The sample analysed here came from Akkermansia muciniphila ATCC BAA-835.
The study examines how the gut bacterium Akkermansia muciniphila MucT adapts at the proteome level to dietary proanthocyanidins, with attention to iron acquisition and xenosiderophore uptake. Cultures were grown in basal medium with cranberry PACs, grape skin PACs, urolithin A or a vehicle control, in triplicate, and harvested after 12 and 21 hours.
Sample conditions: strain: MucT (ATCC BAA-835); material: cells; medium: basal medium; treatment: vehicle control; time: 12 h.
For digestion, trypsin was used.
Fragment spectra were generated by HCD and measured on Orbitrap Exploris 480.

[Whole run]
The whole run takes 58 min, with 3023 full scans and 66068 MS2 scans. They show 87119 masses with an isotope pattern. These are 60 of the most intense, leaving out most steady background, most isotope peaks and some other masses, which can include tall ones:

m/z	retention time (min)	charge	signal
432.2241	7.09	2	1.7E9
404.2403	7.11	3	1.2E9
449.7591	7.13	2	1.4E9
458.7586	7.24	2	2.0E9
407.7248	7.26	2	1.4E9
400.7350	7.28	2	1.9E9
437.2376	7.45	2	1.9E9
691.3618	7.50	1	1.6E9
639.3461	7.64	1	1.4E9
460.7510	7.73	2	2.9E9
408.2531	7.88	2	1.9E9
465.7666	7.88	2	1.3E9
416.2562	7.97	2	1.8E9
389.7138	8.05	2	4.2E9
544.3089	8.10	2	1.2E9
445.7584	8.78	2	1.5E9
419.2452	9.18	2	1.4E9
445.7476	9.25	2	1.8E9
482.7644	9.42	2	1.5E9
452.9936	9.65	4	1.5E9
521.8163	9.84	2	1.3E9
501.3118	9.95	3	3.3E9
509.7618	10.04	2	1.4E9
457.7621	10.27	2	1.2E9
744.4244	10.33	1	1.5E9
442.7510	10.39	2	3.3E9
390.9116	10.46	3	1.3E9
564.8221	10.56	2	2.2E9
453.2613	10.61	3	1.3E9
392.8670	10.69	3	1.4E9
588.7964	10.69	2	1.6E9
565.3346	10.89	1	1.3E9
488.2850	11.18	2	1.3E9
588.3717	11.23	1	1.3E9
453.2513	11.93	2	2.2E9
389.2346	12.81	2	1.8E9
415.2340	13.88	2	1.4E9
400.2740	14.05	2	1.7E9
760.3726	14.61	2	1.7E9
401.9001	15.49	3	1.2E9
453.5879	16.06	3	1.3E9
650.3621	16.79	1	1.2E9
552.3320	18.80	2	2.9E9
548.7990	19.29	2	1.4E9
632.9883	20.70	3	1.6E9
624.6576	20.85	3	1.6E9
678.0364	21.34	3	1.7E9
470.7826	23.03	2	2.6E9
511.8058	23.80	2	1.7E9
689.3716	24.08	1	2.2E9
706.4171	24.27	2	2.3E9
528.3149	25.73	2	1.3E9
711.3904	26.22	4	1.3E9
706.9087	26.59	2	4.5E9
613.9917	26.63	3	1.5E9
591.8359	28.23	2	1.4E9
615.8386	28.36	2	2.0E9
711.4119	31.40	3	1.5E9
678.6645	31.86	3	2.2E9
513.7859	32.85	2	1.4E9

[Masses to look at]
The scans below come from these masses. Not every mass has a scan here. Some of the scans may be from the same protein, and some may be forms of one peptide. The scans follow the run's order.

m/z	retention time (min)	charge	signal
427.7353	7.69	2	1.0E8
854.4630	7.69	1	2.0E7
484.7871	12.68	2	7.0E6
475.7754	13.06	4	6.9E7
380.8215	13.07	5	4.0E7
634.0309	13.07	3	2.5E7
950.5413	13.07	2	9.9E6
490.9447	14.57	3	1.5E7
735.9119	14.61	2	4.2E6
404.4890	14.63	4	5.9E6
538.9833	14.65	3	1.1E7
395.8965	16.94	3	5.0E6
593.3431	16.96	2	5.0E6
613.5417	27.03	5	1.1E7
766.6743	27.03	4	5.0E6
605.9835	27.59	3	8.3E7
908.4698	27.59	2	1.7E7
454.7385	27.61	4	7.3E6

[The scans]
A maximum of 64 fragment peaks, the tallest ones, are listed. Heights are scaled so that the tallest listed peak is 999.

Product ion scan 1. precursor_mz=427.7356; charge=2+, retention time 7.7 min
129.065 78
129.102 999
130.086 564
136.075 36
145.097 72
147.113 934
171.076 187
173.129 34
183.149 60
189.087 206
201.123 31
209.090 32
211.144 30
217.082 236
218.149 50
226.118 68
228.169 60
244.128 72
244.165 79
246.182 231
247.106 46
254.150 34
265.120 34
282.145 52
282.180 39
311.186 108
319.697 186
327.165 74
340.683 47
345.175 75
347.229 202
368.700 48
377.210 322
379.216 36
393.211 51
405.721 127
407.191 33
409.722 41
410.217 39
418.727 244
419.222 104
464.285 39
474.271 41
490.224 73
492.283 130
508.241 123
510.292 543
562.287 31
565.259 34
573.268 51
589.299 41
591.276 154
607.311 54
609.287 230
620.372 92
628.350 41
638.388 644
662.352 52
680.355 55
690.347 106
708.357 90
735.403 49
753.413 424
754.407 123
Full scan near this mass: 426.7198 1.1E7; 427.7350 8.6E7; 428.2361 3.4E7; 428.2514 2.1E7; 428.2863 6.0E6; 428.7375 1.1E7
Peptide candidates:
1. TDKYTVK (secure)
Fragment annotation: 129.102: y1-18; 130.086: y1-17; 136.075: immonium Y; 147.113: y1; 173.129: internal TV-28; 189.087: a2; 201.123: internal TV; 217.082: b2; 228.169: y2-18; 244.128: internal DK; 246.182: y2; 247.106: internal YT-18; 265.120: internal YT; 311.186: y5-17^2; 319.697: y5^2; 327.165: b3-18; 345.175: b3; 347.229: y3; 368.700: y6-17^2; 377.210: y6^2; 393.211: internal KYT; 407.191: internal DKY; 418.727: p-18^2; 419.222: p-17^2; 490.224: b4-18; 492.283: y4-18; 508.241: b4; 510.292: y4; 591.276: b5-18; 609.287: b5; 620.372: y5-18; 638.388: y5; 690.347: b6-18; 708.357: b6; 735.403: y6-18; 753.413: y6

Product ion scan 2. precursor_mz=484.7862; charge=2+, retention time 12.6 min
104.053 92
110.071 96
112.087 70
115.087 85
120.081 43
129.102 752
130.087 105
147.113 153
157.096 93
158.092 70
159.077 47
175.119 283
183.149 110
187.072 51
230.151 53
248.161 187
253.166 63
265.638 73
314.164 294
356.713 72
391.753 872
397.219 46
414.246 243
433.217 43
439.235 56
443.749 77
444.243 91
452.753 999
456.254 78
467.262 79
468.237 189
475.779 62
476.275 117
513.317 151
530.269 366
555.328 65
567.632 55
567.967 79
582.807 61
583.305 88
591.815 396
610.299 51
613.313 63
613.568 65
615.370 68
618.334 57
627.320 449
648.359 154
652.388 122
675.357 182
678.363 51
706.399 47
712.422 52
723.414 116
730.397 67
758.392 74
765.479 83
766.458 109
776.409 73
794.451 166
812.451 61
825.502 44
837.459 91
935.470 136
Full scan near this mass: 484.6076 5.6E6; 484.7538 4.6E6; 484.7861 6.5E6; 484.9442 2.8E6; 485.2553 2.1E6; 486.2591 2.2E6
Peptide candidates:
1. GEIRVPAAR (secure)
Fragment annotation: 112.087: immonium R-17; 158.092: y1-17; 159.077: a2; 175.119: y1; 187.072: b2; 391.753: y7^2; 397.219: y4-17; 414.246: y4; 439.235: b4-17; 456.254: b4; 475.779: p-18^2; 476.275: p-17^2; 513.317: y5; 555.328: b5; 723.414: b7; 765.479: y7-17; 766.458: a8; 794.451: b8
Another precursor seems to contribute: MKNKIPIPPNGSR, charge 3, m/z 484.61; its peaks: 433.217: y4; 530.269: y5; 627.320: y6; 712.422: b6; 825.502: b7; 837.459: y8

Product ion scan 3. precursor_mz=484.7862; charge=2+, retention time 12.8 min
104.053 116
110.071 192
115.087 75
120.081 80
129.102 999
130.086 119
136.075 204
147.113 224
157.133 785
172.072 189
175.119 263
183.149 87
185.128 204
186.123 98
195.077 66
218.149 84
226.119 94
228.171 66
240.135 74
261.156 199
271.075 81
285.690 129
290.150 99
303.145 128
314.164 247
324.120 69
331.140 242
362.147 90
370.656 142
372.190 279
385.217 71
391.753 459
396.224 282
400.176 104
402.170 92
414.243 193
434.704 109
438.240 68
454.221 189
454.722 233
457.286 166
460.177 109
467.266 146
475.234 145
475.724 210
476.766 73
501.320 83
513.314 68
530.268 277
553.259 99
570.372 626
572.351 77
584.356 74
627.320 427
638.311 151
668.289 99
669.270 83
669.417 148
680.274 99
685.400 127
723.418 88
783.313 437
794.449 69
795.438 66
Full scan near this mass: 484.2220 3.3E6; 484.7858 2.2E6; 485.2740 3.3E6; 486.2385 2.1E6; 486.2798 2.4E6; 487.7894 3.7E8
The same precursor as scan 2 and at about the same time. The peaks in common include scan 2's b7, b8, y1, y4, y5 and y7^2.
Peptide candidates:
1. GEIRVPAAR (probable)
Fragment annotation: 175.119: y1; 391.753: y7^2; 414.243: y4; 438.240: b4-18; 513.314: y5; 669.417: y6; 723.418: b7; 794.449: b8

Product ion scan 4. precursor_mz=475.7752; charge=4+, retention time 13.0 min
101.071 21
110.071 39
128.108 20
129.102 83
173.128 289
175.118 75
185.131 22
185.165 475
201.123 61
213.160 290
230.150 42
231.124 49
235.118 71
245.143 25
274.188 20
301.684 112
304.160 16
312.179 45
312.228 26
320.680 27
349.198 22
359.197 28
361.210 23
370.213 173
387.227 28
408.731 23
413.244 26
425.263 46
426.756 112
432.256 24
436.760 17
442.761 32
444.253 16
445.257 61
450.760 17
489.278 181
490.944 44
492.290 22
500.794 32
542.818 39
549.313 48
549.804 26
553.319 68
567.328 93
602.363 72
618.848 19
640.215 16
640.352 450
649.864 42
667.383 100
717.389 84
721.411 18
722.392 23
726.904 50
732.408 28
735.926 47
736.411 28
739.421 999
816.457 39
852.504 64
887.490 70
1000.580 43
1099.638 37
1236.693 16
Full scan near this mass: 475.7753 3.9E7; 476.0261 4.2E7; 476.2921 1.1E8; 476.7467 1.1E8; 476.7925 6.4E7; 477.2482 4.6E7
Peptide candidates:
1. TVTKHPHVLAVDLGKER (secure)
Fragment annotation: 110.071: immonium H; 173.128: a2; 175.118: y1; 201.123: b2; 245.143: y4^2; 301.684: y5^2; 304.160: y2; 359.197: y6^2; 408.731: y7^2; 413.244: b4-17; 432.256: y3; 444.253: y8^2; 445.257: y12^3; 450.760: b8^2; 489.278: y4; 490.944: y13^3; 500.794: y9^2; 542.818: b10^2; 549.313: b5-18; 567.328: b5; 602.363: y5; 618.848: y11^2; 649.864: b12^2; 667.383: y12^2; 717.389: y6; 726.904: y13-18^2; 816.457: y7; 887.490: y8; 1000.580: y9; 1099.638: y10; 1236.693: y11
Another precursor seems to contribute: VIVSQLHR, charge 2, m/z 476.29; its peaks: 213.160: b2; 312.179: y2; 312.228: b3; 425.263: y3; 553.319: y4; 640.352: y5; 739.421: y6; 852.504: y7

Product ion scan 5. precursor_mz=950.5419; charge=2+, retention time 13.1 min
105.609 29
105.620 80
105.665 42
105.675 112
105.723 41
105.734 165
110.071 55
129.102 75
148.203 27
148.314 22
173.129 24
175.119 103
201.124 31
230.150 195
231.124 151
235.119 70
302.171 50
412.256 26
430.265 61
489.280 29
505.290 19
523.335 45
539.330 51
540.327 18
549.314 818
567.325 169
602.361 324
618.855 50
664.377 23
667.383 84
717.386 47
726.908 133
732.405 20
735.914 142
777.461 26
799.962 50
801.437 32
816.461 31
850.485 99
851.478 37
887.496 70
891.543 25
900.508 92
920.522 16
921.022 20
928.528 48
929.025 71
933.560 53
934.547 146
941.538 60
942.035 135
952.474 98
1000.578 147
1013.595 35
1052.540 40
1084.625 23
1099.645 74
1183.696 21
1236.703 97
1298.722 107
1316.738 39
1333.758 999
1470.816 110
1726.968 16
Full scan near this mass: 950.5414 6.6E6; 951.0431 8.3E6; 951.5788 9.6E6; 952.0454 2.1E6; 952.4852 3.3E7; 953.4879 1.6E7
Same neutral mass as scan 4, in a different charge state and at about the same time. Shared peaks include that scan's y6, y7, y8, y9, y10, y11, y11^2 and y12^2.
Peptide candidates:
1. TVTKHPHVLAVDLGKER (secure)
Fragment annotation: 110.071: immonium H; 173.129: a2; 175.119: y1; 201.124: b2; 230.150: internal TK; 235.119: internal HP; 302.171: b3; 412.256: b4-18; 430.265: b4; 489.280: y4; 539.330: a5; 549.314: b5-18; 567.325: b5; 602.361: y5; 618.855: y11^2; 664.377: b6; 667.383: y12^2; 717.386: y6; 726.908: y13-18^2; 735.914: y13^2; 799.962: y14^2; 801.437: b7; 816.461: y7; 850.485: y15^2; 887.496: y8; 900.508: b8; 941.538: p-18^2; 942.035: p-17^2; 1000.578: y9; 1013.595: b9; 1084.625: b10; 1099.645: y10; 1183.696: b11; 1236.703: y11; 1298.722: b12; 1316.738: y12-17; 1333.758: y12; 1470.816: y13

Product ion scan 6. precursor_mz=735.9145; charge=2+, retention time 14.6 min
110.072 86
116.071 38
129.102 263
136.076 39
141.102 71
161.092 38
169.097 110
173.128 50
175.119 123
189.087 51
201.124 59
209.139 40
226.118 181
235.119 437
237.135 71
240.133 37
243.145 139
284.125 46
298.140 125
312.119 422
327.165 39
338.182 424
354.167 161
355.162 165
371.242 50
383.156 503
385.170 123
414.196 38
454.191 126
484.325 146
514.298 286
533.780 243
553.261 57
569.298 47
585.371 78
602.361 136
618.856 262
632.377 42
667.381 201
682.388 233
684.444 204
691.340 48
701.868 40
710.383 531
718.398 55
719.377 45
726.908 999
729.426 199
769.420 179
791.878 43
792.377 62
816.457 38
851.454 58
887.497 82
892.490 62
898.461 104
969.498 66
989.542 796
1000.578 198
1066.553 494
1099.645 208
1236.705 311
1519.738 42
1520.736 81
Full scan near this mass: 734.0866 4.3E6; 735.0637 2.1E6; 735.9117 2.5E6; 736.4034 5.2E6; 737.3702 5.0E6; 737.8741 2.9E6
Compared with scan 5, this peptide measures about 429.25 Da lighter. The peaks in common include that scan's y5, y7, y8, y9, y10, y11, y11^2 and y12^2. Moved by the same mass: that scan's b6 to 235.119 (b2 here).
Peptide candidates:
1. HPHVLAVDLGKER (secure)
Fragment annotation: 110.072: immonium H; 175.119: y1; 235.119: b2; 354.167: b3-18; 602.361: y5; 618.856: y11^2; 667.381: y12^2; 726.908: p-18^2; 816.457: y7; 851.454: b8-18; 887.497: y8; 1000.578: y9; 1099.645: y10; 1236.705: y11

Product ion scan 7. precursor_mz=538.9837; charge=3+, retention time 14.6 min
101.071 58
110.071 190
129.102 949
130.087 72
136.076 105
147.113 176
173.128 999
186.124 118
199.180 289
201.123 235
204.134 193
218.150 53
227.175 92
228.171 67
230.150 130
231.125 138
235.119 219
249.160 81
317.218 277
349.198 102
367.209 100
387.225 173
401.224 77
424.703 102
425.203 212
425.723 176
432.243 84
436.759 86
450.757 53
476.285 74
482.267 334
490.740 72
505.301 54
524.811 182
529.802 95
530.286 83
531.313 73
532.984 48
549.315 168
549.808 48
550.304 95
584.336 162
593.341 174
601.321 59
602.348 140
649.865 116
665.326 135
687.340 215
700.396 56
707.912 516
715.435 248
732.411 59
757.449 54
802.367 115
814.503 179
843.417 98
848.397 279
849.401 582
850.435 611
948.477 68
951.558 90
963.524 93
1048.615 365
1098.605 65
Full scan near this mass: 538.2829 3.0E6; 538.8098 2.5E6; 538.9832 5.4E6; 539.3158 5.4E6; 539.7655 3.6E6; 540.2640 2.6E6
Compared with scan 5, the neutral mass is about 285.14 Da lighter. The peaks in common include that scan's b2. Shifted by that mass: that scan's y4 to 204.134 (y2 here), y5 to 317.218 (y3 here), y6 to 432.243 (y4 here), y7 to 531.313 (y5 here), y8 to 602.348 (y6 here).
Peptide candidates:
1. TVTKHPHVLAVDLGK (secure)
Fragment annotation: 110.071: immonium H; 129.102: y1-18; 130.087: y1-17; 147.113: y1; 173.128: a2; 186.124: y2-18; 201.123: b2; 204.134: y2; 230.150: internal TK; 235.119: internal HP; 317.218: y3; 349.198: internal TKH-18; 367.209: internal TKH; 401.224: b7^2; 432.243: y4; 450.757: b8^2; 476.285: y9^2; 505.301: y14^3; 524.811: y10^2; 531.313: y5; 532.984: p-18^3; 549.315: b5-18; 550.304: b5-17; 584.336: y6-18; 593.341: y11^2; 602.348: y6; 649.865: b12^2; 707.912: y13^2; 715.435: y7; 757.449: y14^2; 814.503: y8; 951.558: y9; 1048.615: y10

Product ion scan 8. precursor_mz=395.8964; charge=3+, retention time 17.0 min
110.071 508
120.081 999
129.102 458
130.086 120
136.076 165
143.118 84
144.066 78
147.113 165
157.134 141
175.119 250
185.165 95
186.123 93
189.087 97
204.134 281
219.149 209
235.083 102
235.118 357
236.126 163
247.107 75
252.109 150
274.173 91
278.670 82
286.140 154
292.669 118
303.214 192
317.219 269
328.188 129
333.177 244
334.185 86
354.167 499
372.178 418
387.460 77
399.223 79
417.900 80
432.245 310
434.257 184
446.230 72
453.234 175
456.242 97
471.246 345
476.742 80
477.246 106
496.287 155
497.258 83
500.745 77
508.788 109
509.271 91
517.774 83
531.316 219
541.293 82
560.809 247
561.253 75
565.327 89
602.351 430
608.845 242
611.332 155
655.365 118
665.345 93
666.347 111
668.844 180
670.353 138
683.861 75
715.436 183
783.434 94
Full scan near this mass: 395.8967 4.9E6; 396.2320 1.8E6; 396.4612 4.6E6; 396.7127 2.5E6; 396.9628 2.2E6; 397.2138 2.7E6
Relative to scan 6, the neutral mass is about 285.15 Da lighter. The peaks in common include scan 6's b2. Moved by the same mass: that scan's y5 to 317.219 (y3 here), y7 to 531.316 (y5 here), y8 to 602.351 (y6 here), y9 to 715.436 (y7 here).
Peptide candidates:
1. HPHVLAVDLGK (secure)
Fragment annotation: 110.071: immonium H; 129.102: y1-18; 130.086: y1-17; 147.113: y1; 186.123: y2-18; 204.134: y2; 235.118: b2; 236.126: b4^2; 286.140: internal AVD; 292.669: b5^2; 317.219: y3; 328.188: b6^2; 334.185: internal PHV; 354.167: b3-18; 372.178: b3; 399.223: internal LAVD; 432.245: y4; 453.234: b4-18; 471.246: b4; 531.316: y5; 602.351: y6; 655.365: b6; 715.436: y7

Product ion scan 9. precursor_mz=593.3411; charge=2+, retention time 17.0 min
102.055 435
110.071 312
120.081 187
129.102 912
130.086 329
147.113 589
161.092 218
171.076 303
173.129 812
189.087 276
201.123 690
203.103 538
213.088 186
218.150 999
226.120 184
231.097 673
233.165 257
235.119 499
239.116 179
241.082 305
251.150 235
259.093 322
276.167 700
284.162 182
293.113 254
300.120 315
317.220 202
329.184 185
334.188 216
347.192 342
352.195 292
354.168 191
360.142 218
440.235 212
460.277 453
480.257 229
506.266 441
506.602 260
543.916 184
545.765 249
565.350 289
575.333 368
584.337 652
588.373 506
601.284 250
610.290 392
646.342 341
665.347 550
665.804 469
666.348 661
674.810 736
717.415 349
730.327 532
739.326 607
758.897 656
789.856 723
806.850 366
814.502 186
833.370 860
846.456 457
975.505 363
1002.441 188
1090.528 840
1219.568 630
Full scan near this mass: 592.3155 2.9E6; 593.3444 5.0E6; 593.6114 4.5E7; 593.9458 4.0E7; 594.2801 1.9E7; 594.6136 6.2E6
The same neutral mass as scan 8, at another charge and at about the same time. Shared peaks include scan 8's b2, y1 and y3.
Peptide candidates:
1. HPHVLAVDLGK (probable)
Fragment annotation: 110.071: immonium H; 129.102: y1-18; 130.086: y1-17; 147.113: y1; 235.119: b2; 317.220: y3; 354.168: b3-18; 584.337: b5; 814.502: y8
Another precursor seems to contribute: ISTEEEDEEEKLEAK, charge 3, m/z 593.61; its peaks: 201.123: b2; 218.150: y2; 347.192: y3; 460.277: y4; 588.373: y5; 717.415: y6; 846.456: y7; 975.505: y8; 1090.528: y9; 1219.568: y10

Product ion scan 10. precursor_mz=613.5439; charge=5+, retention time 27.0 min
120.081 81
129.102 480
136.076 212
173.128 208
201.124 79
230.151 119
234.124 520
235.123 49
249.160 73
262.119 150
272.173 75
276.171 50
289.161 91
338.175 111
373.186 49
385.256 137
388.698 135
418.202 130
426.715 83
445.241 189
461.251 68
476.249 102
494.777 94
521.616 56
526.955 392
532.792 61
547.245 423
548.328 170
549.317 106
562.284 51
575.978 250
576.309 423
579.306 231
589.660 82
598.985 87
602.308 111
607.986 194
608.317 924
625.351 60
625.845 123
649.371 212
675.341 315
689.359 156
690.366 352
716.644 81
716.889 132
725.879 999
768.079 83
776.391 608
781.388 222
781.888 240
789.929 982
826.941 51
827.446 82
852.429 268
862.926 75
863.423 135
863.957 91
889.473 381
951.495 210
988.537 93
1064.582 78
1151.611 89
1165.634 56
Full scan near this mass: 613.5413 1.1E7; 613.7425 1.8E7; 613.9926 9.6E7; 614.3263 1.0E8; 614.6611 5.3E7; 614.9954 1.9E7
Peptide candidates:
1. TVTKHPHVLAVDLGKEREFSGITYLPR (probable)
Fragment annotation: 120.081: immonium F; 136.076: immonium Y; 173.128: a2; 201.124: b2; 272.173: y2; 385.256: y3; 445.241: y8-17^2; 548.328: y4; 549.317: b5-18; 649.371: y5; 725.879: y12-17^2; 768.079: b21^3; 789.929: y13-17^2; 826.941: y14^2; 827.446: y14^2+i; 889.473: y8-17; 1151.611: b21^2
Another precursor seems to contribute: NFKAEVYVLTKEEGGR, charge 3, m/z 613.99; its peaks: 262.119: b2; 289.161: y3; 418.202: y4; 461.251: b4; 547.245: y5; 675.341: y6; 689.359: b6; 776.391: y7; 852.429: b7; 951.495: b8; 988.537: y9; 1064.582: b9; 1165.634: b10

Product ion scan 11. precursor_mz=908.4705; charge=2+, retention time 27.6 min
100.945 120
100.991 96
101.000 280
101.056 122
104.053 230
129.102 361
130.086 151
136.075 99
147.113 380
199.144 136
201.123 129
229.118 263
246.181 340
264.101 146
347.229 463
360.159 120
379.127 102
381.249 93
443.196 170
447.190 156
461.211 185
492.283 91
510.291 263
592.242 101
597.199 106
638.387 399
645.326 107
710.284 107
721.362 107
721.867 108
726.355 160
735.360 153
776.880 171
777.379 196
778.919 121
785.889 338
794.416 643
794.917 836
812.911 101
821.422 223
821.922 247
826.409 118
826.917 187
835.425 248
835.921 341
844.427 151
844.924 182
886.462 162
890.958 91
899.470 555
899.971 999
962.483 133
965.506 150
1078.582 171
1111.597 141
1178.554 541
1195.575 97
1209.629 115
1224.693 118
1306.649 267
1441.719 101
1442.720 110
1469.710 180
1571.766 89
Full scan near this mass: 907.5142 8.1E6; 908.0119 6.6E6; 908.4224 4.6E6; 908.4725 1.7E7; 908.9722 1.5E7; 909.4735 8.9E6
Relative to scan 1, this peptide measures about 961.47 Da heavier. Shared peaks include scan 1's y1, y2, y3, y4 and y5. Shifted by that mass: that scan's b2 to 1178.554 (b10 here), b3 to 1306.649 (b11 here), b4 to 1469.710 (b12 here).
Peptide candidates:
1. LDMTMLTRTDKYTVK (secure)
Fragment annotation: 104.053: immonium M; 129.102: y1-18; 130.086: y1-17; 136.075: immonium Y; 147.113: y1; 201.123: a2; 229.118: b2; 246.181: y2; 347.229: y3; 360.159: b3; 443.196: b4-18; 461.211: b4; 492.283: y4-18; 510.291: y4; 592.242: b5; 638.387: y5; 726.355: b12-18^2; 735.360: b12^2; 776.880: b13-18^2; 777.379: b13-18^2+i; 785.889: b13^2; 794.416: y13^2; 794.917: y13^2+i; 826.409: b14-18^2; 826.917: b14-18^2+i; 835.425: b14^2; 835.921: b14^2+i; 899.470: p-18^2; 899.971: p-18^2+i; 962.483: b8; 1178.554: b10; 1224.693: y10; 1306.649: b11; 1441.719: a12; 1442.720: a12+i; 1469.710: b12

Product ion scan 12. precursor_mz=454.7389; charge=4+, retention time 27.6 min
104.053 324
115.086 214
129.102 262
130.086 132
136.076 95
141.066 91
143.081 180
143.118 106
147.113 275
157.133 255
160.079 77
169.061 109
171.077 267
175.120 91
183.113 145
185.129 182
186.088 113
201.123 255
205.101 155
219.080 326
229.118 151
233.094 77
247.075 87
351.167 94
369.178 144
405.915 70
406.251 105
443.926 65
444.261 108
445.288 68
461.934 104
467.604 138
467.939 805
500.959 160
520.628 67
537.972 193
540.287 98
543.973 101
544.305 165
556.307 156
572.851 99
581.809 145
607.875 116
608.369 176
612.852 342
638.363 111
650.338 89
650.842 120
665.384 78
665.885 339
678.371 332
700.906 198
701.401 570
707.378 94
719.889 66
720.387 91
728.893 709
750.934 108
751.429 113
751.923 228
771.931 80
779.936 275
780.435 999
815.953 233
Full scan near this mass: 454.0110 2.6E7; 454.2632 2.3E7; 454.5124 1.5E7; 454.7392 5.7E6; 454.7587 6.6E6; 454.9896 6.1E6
Peptide candidates:
1. LDMTMLTRTDKYTVK (probable)
Fragment annotation: 104.053: immonium M; 129.102: y1-18; 130.086: y1-17; 136.076: immonium Y; 147.113: y1; 201.123: a2; 229.118: b2; 556.307: y9^2; 612.852: y10^2; 678.371: y11^2; 719.889: y12-18^2; 720.387: y12-17^2; 728.893: y12^2

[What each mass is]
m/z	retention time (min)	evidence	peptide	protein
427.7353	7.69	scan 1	TDKYTVK	beta-galactosidase (B2UQC2)
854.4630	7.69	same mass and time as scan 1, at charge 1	TDKYTVK	beta-galactosidase (B2UQC2)
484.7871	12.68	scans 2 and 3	GEIRVPAAR	beta-galactosidase (B2UQC2)
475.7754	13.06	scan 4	TVTKHPHVLAVDLGKER	beta-galactosidase (B2UQC2)
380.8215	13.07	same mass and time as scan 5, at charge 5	TVTKHPHVLAVDLGKER	beta-galactosidase (B2UQC2)
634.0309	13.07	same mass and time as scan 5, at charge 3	TVTKHPHVLAVDLGKER	beta-galactosidase (B2UQC2)
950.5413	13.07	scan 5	TVTKHPHVLAVDLGKER	beta-galactosidase (B2UQC2)
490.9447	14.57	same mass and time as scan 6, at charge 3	HPHVLAVDLGKER	beta-galactosidase (B2UQC2)
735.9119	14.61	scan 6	HPHVLAVDLGKER	beta-galactosidase (B2UQC2)
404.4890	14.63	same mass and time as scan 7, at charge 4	TVTKHPHVLAVDLGK	beta-galactosidase (B2UQC2)
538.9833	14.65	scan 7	TVTKHPHVLAVDLGK	beta-galactosidase (B2UQC2)
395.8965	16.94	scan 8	HPHVLAVDLGK	beta-galactosidase (B2UQC2)
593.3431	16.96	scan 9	HPHVLAVDLGK	beta-galactosidase (B2UQC2)
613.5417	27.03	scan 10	TVTKHPHVLAVDLGKEREFSGITYLPR	beta-galactosidase (B2UQC2)
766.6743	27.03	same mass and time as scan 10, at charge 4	TVTKHPHVLAVDLGKEREFSGITYLPR	beta-galactosidase (B2UQC2)
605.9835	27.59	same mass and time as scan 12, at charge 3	LDMTMLTRTDKYTVK	beta-galactosidase (B2UQC2)
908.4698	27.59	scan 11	LDMTMLTRTDKYTVK	beta-galactosidase (B2UQC2)
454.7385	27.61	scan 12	LDMTMLTRTDKYTVK	beta-galactosidase (B2UQC2)

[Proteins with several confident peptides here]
- Scans 1, 2, 3, 4, 5, 6, 7, 8, 9, 10, 11 and 12: 8 peptides of beta-galactosidase (Amuc_0824, B2UQC2). These scans cover residues 1107-1130 and 1161-1187 of its 1264 residues.